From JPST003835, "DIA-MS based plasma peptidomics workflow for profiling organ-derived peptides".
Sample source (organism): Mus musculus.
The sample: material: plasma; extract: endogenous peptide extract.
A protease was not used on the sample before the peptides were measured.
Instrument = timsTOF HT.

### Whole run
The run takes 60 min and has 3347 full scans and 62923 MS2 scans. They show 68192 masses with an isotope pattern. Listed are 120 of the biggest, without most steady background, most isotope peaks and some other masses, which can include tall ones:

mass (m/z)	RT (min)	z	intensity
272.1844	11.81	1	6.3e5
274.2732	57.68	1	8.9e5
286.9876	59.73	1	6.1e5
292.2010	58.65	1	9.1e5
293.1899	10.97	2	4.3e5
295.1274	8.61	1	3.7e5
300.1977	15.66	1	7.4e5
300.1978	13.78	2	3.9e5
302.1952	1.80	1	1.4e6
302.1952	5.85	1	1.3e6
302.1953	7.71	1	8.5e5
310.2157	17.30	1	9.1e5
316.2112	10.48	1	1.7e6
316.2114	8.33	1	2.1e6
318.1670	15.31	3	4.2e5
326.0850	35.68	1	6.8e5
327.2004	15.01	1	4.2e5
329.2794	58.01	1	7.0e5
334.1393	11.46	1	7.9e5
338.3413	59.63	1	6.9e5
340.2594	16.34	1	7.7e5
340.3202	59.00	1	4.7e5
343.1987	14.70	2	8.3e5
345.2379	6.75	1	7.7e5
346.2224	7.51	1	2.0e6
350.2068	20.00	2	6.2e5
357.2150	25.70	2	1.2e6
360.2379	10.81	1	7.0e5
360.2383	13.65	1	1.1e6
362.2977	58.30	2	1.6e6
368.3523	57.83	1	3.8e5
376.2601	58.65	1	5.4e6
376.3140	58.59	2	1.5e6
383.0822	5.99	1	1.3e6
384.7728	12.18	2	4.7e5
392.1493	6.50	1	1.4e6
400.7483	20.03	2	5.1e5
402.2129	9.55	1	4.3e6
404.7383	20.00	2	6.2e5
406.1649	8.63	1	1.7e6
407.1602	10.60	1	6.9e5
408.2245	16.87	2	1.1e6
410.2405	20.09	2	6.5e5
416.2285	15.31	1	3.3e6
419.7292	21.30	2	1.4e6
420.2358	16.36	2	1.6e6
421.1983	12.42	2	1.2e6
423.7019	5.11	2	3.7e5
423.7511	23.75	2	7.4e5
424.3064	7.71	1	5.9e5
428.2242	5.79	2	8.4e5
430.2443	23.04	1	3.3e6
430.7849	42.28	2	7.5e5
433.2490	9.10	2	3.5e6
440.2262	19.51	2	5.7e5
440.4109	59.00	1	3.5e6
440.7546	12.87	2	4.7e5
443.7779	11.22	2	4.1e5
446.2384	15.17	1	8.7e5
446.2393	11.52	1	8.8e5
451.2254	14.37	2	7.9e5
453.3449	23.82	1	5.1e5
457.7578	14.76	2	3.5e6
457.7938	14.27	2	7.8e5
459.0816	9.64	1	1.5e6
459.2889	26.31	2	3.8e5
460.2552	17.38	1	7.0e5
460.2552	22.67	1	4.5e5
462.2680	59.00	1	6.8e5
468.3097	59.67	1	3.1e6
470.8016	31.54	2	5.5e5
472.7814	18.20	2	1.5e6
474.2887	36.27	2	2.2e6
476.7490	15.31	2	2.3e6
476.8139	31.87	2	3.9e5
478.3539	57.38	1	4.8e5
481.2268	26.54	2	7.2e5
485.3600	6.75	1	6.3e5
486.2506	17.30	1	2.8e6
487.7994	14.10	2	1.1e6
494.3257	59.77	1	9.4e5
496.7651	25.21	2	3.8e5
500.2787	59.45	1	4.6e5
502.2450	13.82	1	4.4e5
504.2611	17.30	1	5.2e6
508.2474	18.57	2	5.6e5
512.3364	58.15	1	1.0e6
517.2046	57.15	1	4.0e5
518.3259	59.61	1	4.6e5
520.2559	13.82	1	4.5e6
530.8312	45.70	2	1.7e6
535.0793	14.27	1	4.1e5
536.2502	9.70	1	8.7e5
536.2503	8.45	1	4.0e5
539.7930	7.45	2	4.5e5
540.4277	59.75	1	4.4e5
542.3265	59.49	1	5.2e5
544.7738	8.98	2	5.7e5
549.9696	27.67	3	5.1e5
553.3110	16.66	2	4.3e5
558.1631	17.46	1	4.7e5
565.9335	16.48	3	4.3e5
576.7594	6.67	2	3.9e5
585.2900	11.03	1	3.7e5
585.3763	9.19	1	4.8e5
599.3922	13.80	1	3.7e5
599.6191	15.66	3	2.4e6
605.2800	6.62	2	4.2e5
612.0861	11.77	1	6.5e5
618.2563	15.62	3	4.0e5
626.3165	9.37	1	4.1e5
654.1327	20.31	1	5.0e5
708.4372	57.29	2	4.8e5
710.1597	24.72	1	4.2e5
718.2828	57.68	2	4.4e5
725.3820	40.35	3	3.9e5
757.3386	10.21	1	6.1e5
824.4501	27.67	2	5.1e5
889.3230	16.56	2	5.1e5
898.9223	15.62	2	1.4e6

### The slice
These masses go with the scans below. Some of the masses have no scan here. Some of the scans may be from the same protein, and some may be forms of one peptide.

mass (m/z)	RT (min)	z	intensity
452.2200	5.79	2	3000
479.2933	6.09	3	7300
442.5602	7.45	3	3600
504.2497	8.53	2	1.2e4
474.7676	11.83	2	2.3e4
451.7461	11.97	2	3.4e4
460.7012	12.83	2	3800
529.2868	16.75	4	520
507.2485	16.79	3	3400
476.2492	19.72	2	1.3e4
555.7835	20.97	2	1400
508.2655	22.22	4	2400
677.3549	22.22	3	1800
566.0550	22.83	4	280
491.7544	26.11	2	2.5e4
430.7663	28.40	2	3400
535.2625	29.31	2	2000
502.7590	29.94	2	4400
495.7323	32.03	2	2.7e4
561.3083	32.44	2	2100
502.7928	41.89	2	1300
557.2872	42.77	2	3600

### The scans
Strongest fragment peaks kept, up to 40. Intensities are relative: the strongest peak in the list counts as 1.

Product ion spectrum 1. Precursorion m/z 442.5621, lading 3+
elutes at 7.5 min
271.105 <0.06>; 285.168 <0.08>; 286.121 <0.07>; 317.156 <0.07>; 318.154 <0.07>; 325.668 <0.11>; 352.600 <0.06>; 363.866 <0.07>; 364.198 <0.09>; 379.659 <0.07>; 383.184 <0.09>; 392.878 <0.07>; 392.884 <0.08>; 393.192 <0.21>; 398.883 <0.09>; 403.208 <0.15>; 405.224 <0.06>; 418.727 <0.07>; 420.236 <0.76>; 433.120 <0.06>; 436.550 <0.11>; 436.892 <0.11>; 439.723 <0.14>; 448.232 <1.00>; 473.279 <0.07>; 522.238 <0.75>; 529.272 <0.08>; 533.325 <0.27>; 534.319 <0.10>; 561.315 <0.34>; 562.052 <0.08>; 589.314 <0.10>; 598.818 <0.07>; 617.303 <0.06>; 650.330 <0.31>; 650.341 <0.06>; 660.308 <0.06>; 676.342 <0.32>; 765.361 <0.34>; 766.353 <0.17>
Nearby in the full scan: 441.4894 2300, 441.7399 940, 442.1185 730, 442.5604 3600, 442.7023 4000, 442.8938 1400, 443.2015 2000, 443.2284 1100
Candidate sequences: {"RGAYLDKERSM": "99%"}
What each peak is:
  393.192 y3
  522.238 y4
  650.330 y5
  325.668 y5++
  765.361 y6
  383.184 y6++
  439.723 y7++
  285.168 b3
  448.232 b4
  561.315 b5
  676.342 b6
  317.156 y5-NH3++
  420.236 a4
  436.550 precursor-H2O+++
  529.272 internal DKER

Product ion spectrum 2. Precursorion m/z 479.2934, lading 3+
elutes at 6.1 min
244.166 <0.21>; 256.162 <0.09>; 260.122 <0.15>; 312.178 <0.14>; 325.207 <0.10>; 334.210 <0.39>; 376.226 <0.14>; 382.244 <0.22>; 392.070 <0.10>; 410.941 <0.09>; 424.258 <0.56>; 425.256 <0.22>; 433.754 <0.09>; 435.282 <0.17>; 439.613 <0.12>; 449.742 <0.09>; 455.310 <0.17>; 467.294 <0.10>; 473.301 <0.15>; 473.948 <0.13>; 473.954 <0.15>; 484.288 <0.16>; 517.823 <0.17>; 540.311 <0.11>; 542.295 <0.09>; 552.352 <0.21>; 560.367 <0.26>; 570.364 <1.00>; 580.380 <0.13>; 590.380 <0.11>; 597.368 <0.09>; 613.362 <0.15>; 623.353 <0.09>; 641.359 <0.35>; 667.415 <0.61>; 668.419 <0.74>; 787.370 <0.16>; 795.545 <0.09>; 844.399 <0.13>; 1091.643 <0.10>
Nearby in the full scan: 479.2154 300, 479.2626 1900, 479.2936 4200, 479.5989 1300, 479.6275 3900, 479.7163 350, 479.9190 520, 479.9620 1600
Candidate sequences: {"TGTGPKVKPPTKPK": "99%"}
What each peak is:
  244.166 y2
  473.301 y4
  570.364 y5
  667.415 y6
  334.210 y6++
  560.367 y10++
  260.122 b3
  542.295 b6
  641.359 b7
  433.754 b9++
  552.352 y5-H2O
  325.207 y6-H2O++
  623.353 b7-H2O
  312.178 b7-H2O++
  376.226 b8-H2O++
  613.362 a7
  382.244 internal GPKV
  424.258 internal KPPT

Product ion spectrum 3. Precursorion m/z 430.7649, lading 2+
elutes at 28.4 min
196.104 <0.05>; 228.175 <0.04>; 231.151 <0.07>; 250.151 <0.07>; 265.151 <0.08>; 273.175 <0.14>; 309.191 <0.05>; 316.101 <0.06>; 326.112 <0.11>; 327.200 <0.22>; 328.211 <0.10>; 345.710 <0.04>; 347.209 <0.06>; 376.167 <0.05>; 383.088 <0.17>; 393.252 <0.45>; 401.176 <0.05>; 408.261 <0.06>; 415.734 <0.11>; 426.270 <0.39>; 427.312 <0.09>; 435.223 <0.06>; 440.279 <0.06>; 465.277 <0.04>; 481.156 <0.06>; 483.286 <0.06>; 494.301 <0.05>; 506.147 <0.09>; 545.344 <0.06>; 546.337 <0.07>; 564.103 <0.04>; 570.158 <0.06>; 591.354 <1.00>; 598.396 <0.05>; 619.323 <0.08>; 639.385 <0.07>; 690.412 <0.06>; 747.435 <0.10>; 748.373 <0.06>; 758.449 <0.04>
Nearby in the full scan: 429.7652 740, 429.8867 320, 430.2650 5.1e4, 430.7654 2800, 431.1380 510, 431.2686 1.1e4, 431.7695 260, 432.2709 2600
Candidate sequences: {"IGVPTKVF": "60%", "LGLAQLVF": "25%", "LGGAAIIVF": "5%"}
More than one peptide fits the precursor and some of the fragments.
What each peak is (top candidate):
  265.151 y2
  393.252 y3
  494.301 y4
  591.354 y5
  690.412 y6
  345.710 y6++
  747.435 y7
  309.191 internal PTK-H2O
  327.200 internal PTK
  426.270 internal VPTK

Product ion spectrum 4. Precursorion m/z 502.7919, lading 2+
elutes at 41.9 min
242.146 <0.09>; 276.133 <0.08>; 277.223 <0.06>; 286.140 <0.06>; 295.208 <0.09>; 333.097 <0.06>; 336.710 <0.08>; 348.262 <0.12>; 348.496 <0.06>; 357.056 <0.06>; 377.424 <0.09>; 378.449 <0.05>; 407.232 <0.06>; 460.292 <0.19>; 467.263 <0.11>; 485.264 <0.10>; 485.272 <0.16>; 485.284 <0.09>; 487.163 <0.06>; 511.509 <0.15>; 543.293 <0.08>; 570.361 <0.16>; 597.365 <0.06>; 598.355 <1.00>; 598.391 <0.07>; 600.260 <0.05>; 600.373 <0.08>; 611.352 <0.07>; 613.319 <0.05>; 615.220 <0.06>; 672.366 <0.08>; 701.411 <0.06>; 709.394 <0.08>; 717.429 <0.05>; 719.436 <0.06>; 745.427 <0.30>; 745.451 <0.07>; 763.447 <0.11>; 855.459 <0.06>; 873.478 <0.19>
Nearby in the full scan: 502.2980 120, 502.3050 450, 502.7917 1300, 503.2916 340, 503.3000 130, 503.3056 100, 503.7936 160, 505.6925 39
Candidate sequences: {"DGIKAIFQL": "98%"}
What each peak is:
  407.232 y3
  719.436 y6
  286.140 b3
  485.272 b5
  598.355 b6
  745.427 b7
  873.478 b8
  467.263 b5-H2O
  855.459 b8-H2O
  570.361 a6
  717.429 a7
  276.133 internal FQ
  460.292 internal KAIF

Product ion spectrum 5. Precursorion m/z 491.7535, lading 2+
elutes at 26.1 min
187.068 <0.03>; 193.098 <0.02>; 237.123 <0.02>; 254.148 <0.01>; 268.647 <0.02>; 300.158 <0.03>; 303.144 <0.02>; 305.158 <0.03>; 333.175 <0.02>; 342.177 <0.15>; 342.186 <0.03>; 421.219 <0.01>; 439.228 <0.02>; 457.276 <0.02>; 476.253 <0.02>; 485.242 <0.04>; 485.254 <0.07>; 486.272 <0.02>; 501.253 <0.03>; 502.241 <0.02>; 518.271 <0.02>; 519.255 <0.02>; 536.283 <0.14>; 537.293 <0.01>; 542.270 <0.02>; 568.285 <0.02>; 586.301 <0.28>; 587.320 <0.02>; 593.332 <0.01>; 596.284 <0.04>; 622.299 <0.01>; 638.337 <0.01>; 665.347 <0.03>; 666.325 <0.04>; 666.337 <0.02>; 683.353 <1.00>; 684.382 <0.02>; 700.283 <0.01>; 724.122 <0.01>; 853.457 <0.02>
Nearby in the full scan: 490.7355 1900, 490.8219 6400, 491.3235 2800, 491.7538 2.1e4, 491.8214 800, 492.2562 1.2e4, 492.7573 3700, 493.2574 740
Candidate sequences: {"EGIPTYRF": "99%"}
What each peak is:
  485.254 y3
  586.301 y4
  683.353 y5
  342.177 y5++
  853.457 y7
  187.068 b2
  300.158 b3
  305.158 y2-NH3
  568.285 y4-H2O
  665.347 y5-H2O
  666.325 y5-NH3
  333.175 y5-H2O++
  421.219 internal TYR
  518.271 internal PTYR

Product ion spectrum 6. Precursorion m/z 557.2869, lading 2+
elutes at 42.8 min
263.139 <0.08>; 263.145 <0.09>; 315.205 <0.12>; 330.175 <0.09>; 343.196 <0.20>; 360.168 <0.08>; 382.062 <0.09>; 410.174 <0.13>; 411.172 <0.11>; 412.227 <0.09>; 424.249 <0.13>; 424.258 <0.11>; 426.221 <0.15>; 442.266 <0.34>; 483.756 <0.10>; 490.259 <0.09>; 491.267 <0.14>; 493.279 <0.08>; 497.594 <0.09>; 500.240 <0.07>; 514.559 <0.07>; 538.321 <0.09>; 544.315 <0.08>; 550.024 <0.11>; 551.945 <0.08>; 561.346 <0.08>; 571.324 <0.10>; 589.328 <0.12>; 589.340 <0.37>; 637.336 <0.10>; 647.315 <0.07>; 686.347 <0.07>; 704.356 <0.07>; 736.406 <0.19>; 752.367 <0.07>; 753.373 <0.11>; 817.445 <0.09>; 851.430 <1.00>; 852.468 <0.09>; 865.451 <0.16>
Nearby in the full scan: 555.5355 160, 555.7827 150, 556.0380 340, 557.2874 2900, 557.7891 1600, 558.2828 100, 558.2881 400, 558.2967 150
Candidate sequences: {"VDKVFFDLM": "99%"}
What each peak is:
  263.145 y2
  343.196 b3
  442.266 b4
  589.340 b5
  736.406 b6
  851.430 b7
  426.221 b7++
  753.373 y6-H2O
  424.258 b4-H2O
  571.324 b5-H2O
  315.205 a3
  561.346 a5
  410.174 internal FFD

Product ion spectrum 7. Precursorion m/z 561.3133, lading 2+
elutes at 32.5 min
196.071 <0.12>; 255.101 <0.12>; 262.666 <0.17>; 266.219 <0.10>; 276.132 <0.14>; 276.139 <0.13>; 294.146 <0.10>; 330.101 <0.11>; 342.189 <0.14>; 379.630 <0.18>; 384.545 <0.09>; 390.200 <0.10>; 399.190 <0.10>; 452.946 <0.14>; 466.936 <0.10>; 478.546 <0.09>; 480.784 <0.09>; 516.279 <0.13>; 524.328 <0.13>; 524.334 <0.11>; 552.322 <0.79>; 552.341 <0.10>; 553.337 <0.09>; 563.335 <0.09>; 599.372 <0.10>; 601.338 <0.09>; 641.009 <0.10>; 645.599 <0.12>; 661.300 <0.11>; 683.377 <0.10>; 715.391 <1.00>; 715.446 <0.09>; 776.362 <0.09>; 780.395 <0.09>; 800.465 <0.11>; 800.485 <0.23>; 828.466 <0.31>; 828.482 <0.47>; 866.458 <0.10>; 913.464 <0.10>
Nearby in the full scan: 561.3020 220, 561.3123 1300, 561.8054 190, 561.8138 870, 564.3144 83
Candidate sequences: {"RGQPIYIQF": "98%"}
What each peak is:
  294.146 y2
  683.377 y5
  342.189 b3
  552.322 b5
  715.391 b6
  828.466 b7
  276.132 y2-H2O
  390.200 y3-NH3
  524.334 a5

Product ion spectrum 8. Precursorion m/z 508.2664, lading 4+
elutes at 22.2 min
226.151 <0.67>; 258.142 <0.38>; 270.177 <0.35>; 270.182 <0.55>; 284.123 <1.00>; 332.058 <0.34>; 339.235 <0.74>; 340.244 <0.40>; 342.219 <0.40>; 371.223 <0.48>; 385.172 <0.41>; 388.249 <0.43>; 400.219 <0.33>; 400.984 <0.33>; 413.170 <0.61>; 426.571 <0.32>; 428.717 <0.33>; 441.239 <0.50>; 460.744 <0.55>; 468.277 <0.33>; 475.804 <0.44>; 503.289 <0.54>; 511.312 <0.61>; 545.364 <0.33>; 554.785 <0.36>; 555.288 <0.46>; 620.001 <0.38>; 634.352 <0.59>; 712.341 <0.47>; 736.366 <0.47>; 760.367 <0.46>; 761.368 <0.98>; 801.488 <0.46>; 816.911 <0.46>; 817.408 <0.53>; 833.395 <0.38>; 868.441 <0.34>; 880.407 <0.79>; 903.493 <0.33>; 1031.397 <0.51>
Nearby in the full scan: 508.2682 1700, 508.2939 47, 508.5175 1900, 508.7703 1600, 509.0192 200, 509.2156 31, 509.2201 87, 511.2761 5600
Candidate sequences: {"TAPKIPEGEKVDFDDIQK": "90%"}
What each peak is:
  388.249 y3
  503.289 y4
  880.407 y7
  760.367 y13++
  816.911 y14++
  620.001 y16+++
  258.142 y2-NH3
  371.223 y3-NH3
  284.123 internal PEG
  413.170 internal PEGE
  817.408 y14++ M+1

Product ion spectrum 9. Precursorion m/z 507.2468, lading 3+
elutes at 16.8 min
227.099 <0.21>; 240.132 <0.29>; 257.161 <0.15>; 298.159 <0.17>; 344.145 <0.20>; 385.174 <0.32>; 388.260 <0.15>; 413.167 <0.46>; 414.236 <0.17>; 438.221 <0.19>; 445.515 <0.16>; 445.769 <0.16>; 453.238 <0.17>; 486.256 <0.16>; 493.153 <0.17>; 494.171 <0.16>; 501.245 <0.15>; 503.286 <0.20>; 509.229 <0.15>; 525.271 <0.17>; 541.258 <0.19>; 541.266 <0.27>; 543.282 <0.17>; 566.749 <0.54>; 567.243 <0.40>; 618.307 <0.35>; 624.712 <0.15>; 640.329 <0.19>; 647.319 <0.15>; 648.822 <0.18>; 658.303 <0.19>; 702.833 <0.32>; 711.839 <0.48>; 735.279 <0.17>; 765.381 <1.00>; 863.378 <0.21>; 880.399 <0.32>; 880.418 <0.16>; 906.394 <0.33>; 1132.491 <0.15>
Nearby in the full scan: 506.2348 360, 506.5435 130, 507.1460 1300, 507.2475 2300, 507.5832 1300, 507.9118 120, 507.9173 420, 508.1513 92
Against scan 8, the neutral mass is about 510.32 Da lighter. The peaks in common include that scan's y3, y4 and y7.
Candidate sequences: {"PEGEKVDFDDIQK": "99%"}
What each peak is:
  388.260 y3
  503.286 y4
  618.307 y5
  765.381 y6
  880.399 y7
  647.319 y11++
  711.839 y12++
  227.099 b2
  413.167 b4
  541.258 b5
  640.329 b6
  509.229 b9++
  1132.491 b10
  566.749 b10++
  257.161 y2-H2O
  486.256 y4-NH3
  863.378 y7-NH3
  702.833 y12-H2O++
  385.174 a4
  501.245 precursor-H2O+++
  344.145 internal DDI
  414.236 internal GEKV
  493.153 internal DFDD

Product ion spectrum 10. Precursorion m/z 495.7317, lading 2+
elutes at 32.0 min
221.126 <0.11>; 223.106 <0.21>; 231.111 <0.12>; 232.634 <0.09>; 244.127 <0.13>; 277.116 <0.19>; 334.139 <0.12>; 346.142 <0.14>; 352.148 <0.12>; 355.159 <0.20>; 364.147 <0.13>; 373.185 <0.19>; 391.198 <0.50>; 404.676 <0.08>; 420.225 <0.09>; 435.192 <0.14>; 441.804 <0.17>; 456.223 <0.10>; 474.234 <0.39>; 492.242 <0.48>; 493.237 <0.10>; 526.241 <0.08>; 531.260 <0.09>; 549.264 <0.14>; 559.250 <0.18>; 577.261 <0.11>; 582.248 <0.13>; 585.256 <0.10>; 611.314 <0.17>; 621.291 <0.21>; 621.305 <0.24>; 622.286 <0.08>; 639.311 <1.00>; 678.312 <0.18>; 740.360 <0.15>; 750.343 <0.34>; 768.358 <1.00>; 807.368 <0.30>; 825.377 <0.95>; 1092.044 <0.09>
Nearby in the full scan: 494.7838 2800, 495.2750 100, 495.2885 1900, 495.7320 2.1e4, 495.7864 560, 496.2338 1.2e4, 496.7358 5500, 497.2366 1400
Candidate sequences: {"KDFTFEGF": "98%"}
What each peak is:
  223.106 y2
  352.148 y3
  244.127 b2
  391.198 b3
  492.242 b4
  639.311 b5
  768.358 b6
  825.377 b7
  334.139 y3-H2O
  582.248 y5-H2O
  373.185 b3-H2O
  474.234 b4-H2O
  621.305 b5-H2O
  622.286 b5-NH3
  750.343 b6-H2O
  807.368 b7-H2O
  404.676 b7-NH3++
  611.314 a5
  740.360 a6
  277.116 internal FE
  364.147 internal DFT

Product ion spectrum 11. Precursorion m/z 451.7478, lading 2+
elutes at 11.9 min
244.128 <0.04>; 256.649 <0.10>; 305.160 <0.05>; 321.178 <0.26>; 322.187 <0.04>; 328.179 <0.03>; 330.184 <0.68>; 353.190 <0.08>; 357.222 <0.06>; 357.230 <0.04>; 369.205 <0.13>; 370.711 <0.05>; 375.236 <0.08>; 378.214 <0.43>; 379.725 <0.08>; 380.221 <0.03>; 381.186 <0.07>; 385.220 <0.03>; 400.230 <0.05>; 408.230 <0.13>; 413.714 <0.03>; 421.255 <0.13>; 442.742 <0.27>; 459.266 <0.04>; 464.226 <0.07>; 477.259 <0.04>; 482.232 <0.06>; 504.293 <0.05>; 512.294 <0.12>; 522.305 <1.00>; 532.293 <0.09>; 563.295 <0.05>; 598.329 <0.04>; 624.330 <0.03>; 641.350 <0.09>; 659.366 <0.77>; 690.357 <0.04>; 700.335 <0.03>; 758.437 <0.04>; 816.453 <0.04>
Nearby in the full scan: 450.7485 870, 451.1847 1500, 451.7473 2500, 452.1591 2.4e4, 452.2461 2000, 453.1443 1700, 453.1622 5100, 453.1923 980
Candidate sequences: {"SGVHTVRF": "99%"}
What each peak is:
  322.187 y2
  421.255 y3
  522.305 y4
  659.366 y5
  330.184 y5++
  758.437 y6
  379.725 y6++
  408.230 y7++
  244.128 b3
  381.186 b4
  482.232 b5
  369.205 b7++
  305.160 y2-NH3
  504.293 y4-H2O
  641.350 y5-H2O
  321.178 y5-H2O++
  370.711 y6-H2O++
  464.226 b5-H2O
  563.295 b6-H2O
  353.190 a4
  442.742 precursor-H2O++
  357.222 internal TVR

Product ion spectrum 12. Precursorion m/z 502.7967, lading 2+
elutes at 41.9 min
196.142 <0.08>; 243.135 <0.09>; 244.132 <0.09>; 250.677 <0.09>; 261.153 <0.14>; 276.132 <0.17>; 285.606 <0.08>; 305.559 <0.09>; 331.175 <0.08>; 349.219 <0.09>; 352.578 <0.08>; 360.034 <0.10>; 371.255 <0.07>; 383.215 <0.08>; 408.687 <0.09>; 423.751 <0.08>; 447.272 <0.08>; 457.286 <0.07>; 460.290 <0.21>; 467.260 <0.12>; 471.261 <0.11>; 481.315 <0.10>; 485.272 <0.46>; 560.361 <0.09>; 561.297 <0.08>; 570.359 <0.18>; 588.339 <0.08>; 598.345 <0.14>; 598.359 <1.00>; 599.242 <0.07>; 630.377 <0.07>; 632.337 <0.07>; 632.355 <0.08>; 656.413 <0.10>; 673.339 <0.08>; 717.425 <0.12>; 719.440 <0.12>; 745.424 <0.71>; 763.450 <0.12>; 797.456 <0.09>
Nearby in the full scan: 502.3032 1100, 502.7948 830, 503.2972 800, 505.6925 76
Same precursor as scan 4 and at about the same time. Shared peaks include scan 4's b5, b6, b7 and y6.
Candidate sequences: {"DGIKAIFQL": "95%"}
What each peak is:
  719.440 y6
  485.272 b5
  243.135 b5++
  598.359 b6
  745.424 b7
  467.260 b5-H2O
  570.359 a6
  717.425 a7
  276.132 internal FQ
  460.290 internal KAIF

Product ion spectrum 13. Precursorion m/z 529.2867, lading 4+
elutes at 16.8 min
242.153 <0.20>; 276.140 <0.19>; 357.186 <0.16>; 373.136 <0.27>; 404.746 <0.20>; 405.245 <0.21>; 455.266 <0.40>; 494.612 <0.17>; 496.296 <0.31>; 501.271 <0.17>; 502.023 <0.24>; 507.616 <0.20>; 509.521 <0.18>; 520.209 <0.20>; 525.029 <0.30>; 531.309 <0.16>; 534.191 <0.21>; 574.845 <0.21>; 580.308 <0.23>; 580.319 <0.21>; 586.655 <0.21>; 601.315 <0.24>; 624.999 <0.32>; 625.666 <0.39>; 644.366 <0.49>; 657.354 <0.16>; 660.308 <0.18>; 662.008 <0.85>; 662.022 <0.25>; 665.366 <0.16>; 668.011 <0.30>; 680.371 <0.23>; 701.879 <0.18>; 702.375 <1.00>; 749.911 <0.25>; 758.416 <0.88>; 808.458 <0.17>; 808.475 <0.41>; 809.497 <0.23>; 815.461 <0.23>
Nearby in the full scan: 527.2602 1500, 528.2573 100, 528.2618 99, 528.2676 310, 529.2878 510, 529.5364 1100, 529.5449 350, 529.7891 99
Candidate sequences: {"LQDEIIDKSYTPSKIRHA": "99%"}
What each peak is:
  496.296 y4
  808.475 y7
  404.746 y7++
  455.266 y8++
  580.319 y10++
  644.366 y11++
  701.879 y12++
  758.416 y13++
  586.655 y15+++
  624.999 y16+++
  242.153 b2
  749.911 y13-NH3++
  525.029 precursor-NH3++++
  373.136 internal QDE
  405.245 y7++ M+1

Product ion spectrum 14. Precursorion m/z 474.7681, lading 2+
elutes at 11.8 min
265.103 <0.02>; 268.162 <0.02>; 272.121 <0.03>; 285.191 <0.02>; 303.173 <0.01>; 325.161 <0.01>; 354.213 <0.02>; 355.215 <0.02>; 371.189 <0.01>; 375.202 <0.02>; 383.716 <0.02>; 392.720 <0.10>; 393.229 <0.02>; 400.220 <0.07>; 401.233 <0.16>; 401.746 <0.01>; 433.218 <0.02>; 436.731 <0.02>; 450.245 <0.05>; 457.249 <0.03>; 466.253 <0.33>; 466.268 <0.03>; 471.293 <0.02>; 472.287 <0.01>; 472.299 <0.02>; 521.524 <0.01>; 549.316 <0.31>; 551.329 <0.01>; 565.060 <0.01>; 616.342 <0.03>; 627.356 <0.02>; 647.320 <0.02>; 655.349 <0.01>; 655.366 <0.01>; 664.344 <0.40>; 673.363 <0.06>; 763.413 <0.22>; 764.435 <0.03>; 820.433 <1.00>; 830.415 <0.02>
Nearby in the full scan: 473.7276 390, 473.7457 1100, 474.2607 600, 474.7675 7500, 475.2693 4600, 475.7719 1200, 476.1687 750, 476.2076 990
Candidate sequences: {"KGVDVQRF": "99%"}
What each peak is:
  450.245 y3
  549.316 y4
  664.344 y5
  763.413 y6
  820.433 y7
  285.191 b3
  400.220 b4
  433.218 y3-NH3
  647.320 y5-NH3
  268.162 b3-NH3
  383.716 b7-NH3++
  466.253 precursor-NH3++

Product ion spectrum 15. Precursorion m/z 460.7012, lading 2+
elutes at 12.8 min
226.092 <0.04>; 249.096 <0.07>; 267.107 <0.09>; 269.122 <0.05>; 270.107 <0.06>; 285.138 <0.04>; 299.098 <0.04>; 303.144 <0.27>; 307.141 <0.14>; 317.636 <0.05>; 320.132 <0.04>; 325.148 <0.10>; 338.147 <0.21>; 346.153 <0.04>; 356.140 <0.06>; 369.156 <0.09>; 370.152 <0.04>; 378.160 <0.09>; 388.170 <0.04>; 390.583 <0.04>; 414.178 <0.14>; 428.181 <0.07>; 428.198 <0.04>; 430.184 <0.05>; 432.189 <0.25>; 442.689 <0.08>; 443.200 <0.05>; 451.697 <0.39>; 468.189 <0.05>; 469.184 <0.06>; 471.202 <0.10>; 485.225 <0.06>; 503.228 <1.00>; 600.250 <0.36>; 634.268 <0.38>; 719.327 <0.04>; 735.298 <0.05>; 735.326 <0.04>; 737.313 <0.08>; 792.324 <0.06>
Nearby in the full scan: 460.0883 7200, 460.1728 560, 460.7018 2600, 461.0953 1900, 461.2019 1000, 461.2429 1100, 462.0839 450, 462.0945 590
Candidate sequences: {"QGTMAEHF": "99%"}
What each peak is:
  303.144 y2
  432.189 y3
  503.228 y4
  634.268 y5
  317.636 y5++
  735.326 y6
  792.324 y7
  378.160 b7++
  285.138 y2-H2O
  414.178 y3-H2O
  269.122 b3-H2O
  270.107 b3-NH3
  471.202 b5-H2O
  600.250 b6-H2O
  737.313 b7-H2O
  369.156 b7-H2O++
  451.697 precursor-H2O++
  267.107 internal EH
  338.147 internal AEH
  469.184 internal MAEH

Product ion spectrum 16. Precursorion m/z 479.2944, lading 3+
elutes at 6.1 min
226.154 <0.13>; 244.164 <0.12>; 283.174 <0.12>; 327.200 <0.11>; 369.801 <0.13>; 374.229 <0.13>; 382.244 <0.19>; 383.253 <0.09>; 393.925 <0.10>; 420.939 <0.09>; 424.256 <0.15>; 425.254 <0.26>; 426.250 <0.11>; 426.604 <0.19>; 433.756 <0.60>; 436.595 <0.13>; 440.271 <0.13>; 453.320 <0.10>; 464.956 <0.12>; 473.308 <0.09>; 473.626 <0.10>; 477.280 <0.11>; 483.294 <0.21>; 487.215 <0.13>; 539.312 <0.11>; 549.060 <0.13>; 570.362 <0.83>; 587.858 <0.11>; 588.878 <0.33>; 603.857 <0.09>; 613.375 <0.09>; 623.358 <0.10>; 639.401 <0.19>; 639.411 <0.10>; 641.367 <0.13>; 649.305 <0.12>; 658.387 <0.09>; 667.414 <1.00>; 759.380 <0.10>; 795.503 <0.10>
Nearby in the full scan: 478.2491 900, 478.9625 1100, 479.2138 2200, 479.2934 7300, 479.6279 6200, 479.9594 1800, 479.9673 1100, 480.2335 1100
The same precursor as scan 2 and at about the same time. Shared peaks include scan 2's b7, b9++, y2, y4, y5 and y6.
Candidate sequences: {"TGTGPKVKPPTKPK": "99%"}
What each peak is:
  244.164 y2
  473.308 y4
  570.362 y5
  667.414 y6
  795.503 y7
  588.878 y11++
  639.401 y12++
  426.604 y12+++
  641.367 b7
  433.756 b9++
  226.154 y2-H2O
  623.358 b7-H2O
  587.858 b12-H2O++
  473.626 precursor-NH3+++
  327.200 internal PTK
  382.244 internal GPKV
  424.256 internal KPPT
  453.320 internal PKVK

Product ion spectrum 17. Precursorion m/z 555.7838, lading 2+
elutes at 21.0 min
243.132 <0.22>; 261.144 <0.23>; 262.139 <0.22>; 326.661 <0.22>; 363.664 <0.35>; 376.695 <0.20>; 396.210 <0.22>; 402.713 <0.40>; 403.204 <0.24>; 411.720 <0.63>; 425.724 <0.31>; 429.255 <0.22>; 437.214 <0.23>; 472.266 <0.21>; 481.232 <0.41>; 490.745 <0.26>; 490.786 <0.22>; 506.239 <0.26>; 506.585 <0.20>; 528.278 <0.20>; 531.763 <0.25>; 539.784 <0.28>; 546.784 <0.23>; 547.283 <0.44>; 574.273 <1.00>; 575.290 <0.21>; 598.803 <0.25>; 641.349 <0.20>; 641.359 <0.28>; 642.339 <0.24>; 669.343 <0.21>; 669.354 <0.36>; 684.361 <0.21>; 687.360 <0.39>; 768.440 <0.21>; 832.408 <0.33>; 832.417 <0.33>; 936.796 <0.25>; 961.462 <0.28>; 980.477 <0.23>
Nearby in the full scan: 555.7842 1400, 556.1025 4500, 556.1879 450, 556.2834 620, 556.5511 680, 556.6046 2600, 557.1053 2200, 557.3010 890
Candidate sequences: {"EGLHHLYEI": "98%"}
What each peak is:
  261.144 y2
  437.214 b4
  574.273 b5
  687.360 b6
  243.132 y2-H2O
  669.343 b6-H2O
  832.408 b7-H2O
  961.462 b8-H2O
  481.232 b8-H2O++
  546.784 precursor-H2O++

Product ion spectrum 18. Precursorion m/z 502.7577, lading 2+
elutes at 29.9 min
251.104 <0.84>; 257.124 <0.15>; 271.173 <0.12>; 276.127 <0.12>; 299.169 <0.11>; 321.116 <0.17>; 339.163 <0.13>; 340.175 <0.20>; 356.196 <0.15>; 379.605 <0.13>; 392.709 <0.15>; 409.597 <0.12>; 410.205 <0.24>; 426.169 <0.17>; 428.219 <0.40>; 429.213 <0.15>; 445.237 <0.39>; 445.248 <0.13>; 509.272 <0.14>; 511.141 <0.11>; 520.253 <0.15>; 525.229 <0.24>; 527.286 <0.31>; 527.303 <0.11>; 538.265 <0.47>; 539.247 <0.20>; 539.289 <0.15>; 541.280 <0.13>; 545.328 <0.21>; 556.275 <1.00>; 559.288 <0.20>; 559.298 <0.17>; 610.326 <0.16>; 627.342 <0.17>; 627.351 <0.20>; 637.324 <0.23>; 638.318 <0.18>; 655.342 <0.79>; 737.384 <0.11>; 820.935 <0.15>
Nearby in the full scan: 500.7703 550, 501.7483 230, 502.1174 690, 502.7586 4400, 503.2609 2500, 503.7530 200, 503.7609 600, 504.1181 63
Candidate sequences: {"EGLQQVVTM": "90%"}
What each peak is:
  251.104 y2
  428.219 b4
  556.275 b5
  655.342 b6
  559.288 y5-H2O
  410.205 b4-H2O
  538.265 b5-H2O
  539.247 b5-NH3
  637.324 b6-H2O
  638.318 b6-NH3
  737.384 b7-NH3
  627.342 a6
  257.124 internal QQ
  299.169 internal GLQ
  356.196 internal QQV

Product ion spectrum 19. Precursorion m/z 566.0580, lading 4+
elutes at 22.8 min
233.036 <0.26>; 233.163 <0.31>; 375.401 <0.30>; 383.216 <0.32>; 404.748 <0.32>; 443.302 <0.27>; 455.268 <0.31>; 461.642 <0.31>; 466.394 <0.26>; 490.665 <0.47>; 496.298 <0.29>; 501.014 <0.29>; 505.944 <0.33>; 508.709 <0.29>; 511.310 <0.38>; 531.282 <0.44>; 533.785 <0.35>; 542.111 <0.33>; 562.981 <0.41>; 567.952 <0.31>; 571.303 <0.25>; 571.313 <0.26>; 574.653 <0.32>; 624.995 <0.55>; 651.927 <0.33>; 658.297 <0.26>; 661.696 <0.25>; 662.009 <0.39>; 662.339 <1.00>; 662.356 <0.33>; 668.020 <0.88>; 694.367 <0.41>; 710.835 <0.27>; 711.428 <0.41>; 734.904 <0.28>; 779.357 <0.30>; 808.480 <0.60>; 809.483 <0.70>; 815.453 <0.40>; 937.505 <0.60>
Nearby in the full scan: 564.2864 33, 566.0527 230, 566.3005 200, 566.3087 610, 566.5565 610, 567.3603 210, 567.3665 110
Relative to scan 13, the neutral mass is about 147.09 Da heavier. Recurring here: scan 13's y4, y7, y7++, y8++ and y16+++.
Candidate sequences: {"FLQDEIIDKSYTPSKIRHA": "90%"}
What each peak is:
  383.216 y3
  496.298 y4
  711.428 y6
  808.480 y7
  404.748 y7++
  455.268 y8++
  505.944 y13+++
  624.995 y16+++
  501.014 y17++++
  571.313 y10-H2O++
  233.163 a2

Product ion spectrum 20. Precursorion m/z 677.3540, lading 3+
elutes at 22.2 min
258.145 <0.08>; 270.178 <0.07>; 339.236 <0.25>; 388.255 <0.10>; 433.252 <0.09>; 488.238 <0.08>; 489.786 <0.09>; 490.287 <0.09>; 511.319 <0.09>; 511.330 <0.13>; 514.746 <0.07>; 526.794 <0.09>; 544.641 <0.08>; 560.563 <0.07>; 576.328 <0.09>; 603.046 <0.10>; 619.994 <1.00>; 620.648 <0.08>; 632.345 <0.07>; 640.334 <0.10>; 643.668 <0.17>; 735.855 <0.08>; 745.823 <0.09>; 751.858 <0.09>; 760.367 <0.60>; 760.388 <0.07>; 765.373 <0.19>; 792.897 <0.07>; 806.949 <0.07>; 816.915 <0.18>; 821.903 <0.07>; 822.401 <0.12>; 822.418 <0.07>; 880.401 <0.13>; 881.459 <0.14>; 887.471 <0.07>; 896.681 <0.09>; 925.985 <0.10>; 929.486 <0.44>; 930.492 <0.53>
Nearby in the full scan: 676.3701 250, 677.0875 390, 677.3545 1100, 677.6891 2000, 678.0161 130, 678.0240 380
The same neutral mass as scan 8, in a different charge state and at about the same time. Shared peaks include scan 8's y3, y7, y13++, y14++ and y16+++.
Candidate sequences: {"TAPKIPEGEKVDFDDIQK": "90%"}
What each peak is:
  388.255 y3
  765.373 y6
  880.401 y7
  760.367 y13++
  816.915 y14++
  929.486 y16++
  619.994 y16+++
  643.668 y17+++
  511.319 b5
  821.903 b15++
  258.145 y2-NH3
  751.858 y13-NH3++
  339.236 internal PKI
  640.334 internal PEGEKV
  822.401 b15++ M+1

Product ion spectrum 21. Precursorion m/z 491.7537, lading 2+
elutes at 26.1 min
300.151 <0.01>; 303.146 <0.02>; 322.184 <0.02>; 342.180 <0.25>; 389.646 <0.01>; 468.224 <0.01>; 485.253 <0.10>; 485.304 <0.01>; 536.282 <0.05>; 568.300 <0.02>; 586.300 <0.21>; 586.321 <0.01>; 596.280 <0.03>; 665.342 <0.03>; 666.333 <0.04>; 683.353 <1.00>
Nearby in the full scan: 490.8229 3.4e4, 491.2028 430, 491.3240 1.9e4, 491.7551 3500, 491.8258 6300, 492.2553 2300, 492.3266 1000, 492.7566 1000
The same precursor as scan 5 and at about the same time. The peaks in common include scan 5's y3, y4, y5 and y5++.
Candidate sequences: {"EGIPTYRF": "99%"}
What each peak is:
  485.253 y3
  586.300 y4
  683.353 y5
  342.180 y5++
  468.224 y3-NH3
  665.342 y5-H2O
  666.333 y5-NH3

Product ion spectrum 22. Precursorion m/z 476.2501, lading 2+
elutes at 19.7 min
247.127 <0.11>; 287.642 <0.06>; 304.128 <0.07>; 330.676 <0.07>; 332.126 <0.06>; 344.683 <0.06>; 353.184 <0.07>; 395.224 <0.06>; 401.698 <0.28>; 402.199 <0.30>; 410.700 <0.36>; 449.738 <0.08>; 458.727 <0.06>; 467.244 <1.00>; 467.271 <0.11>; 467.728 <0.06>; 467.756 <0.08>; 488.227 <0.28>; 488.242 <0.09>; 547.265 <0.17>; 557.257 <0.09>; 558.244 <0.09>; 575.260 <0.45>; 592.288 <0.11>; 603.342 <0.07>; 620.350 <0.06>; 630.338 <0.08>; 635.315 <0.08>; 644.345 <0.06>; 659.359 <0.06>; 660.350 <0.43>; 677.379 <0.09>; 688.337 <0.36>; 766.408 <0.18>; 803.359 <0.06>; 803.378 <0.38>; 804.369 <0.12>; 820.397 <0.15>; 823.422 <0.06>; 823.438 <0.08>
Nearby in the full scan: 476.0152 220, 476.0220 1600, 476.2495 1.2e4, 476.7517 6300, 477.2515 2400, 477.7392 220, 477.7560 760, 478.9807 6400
Candidate sequences: {"QGYRSIDL": "99%"}
What each peak is:
  247.127 y2
  603.342 y5
  766.408 y6
  823.438 y7
  592.288 b5
  353.184 b6++
  820.397 b7
  410.700 b7++
  332.126 b3-NH3
  488.227 b4-NH3
  575.260 b5-NH3
  287.642 b5-H2O++
  688.337 b6-NH3
  803.359 b7-NH3
  401.698 b7-H2O++
  467.244 precursor-H2O++
  467.728 precursor-NH3++

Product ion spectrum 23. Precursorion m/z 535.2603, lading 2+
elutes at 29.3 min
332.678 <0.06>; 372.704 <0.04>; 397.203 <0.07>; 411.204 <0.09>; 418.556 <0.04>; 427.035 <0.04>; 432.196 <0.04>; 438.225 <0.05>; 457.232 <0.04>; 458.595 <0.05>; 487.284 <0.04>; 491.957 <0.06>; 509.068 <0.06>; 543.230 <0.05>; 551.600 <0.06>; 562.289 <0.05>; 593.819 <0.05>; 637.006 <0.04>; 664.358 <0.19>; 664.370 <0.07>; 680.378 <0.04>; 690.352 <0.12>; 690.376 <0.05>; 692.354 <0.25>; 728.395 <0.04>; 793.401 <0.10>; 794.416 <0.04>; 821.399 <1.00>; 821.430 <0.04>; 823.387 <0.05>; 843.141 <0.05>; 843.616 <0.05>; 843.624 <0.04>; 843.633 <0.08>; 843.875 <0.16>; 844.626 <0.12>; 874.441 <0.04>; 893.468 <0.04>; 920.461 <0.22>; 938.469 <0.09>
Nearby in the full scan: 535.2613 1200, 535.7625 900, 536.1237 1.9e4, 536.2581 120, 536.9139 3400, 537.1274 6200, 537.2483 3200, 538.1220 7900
Candidate sequences: {"MGSRFIEVM": "99%"}
What each peak is:
  794.416 y6
  938.469 y8
  432.196 b4
  692.354 b6
  821.399 b7
  411.204 b7++
  920.461 b8
  664.358 a6
  793.401 a7

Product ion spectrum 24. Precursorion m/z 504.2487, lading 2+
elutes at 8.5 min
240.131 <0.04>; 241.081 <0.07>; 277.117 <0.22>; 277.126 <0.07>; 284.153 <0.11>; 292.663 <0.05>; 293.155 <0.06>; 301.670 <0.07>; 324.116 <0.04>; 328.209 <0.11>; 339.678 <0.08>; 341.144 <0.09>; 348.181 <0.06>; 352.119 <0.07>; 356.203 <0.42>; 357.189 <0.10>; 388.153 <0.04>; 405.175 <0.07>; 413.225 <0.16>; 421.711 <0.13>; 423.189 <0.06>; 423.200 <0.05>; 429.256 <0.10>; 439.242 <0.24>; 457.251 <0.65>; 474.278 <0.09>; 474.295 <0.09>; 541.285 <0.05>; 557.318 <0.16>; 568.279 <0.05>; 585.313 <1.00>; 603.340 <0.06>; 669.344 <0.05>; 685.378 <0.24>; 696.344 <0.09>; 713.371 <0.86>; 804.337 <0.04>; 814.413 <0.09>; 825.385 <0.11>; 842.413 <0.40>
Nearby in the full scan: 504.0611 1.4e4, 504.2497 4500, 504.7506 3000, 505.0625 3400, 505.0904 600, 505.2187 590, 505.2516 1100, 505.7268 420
Candidate sequences: {"RGAATQQEF": "99%"}
What each peak is:
  423.189 y3
  356.203 b4
  457.251 b5
  585.313 b6
  713.371 b7
  357.189 b7++
  842.413 b8
  421.711 b8++
  277.117 y2-H2O
  405.175 y3-H2O
  439.242 b5-H2O
  568.279 b6-NH3
  284.153 b6-H2O++
  696.344 b7-NH3
  348.181 b7-H2O++
  825.385 b8-NH3
  328.209 a4
  429.256 a5
  557.318 a6
  685.378 a7
  814.413 a8

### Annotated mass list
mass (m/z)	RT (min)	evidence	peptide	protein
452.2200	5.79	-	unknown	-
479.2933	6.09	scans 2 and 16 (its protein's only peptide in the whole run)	TGTGPKVKPPTKPK	Pcolce (rests on one peptide)
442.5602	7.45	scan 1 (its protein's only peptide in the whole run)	RGAYLDKERSM	Prodh2 (rests on one peptide)
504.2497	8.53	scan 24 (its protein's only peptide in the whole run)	RGAATQQEF	Hip1r (rests on one peptide)
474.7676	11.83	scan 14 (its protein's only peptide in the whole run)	KGVDVQRF	Nbas (rests on one peptide)
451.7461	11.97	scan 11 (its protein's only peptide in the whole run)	SGVHTVRF	Eif2s3x (or a close relative) (rests on one peptide)
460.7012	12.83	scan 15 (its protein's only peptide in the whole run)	QGTMAEHF	Rprd2 (rests on one peptide)
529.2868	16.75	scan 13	LQDEIIDKSYTPSKIRHA	Snx3
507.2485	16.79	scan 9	PEGEKVDFDDIQK	Tnnt3
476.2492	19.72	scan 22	QGYRSIDL	Birc6
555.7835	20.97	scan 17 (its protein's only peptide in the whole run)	EGLHHLYEI	Ppp4r3a (or a close relative) (rests on one peptide)
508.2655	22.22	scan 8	TAPKIPEGEKVDFDDIQK	Tnnt3
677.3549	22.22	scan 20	TAPKIPEGEKVDFDDIQK	Tnnt3
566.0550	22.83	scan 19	FLQDEIIDKSYTPSKIRHA	Snx3
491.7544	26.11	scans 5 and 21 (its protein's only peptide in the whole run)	EGIPTYRF	Scarb1 (rests on one peptide)
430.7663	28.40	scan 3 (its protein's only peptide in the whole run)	IGVPTKVF (uncertain)	Pfkfb2, if the peptide is right (rests on one peptide)
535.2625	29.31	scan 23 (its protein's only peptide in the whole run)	MGSRFIEVM	Rbm12b1 (or a close relative) (rests on one peptide)
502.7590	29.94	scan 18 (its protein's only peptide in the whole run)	EGLQQVVTM	Kdsr (rests on one peptide)
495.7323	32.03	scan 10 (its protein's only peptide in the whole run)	KDFTFEGF	Zer1 (rests on one peptide)
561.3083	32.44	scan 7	RGQPIYIQF	Ptbp1
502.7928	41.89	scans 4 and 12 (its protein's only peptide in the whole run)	DGIKAIFQL	Tbc1d8 (rests on one peptide)
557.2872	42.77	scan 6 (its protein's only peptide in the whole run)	VDKVFFDLM	Rala (or a close relative) (rests on one peptide)

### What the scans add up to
- Scans 8, 9 and 20: 2 peptides of Troponin T, fast skeletal muscle (Tnnt3, Q9QZ47). These scans cover residues 58-75 of its 272 residues.
- Scans 13 and 19: 2 peptides of Sorting nexin-3 (Snx3, O70492). These scans cover residues 144-162 of its 162 residues.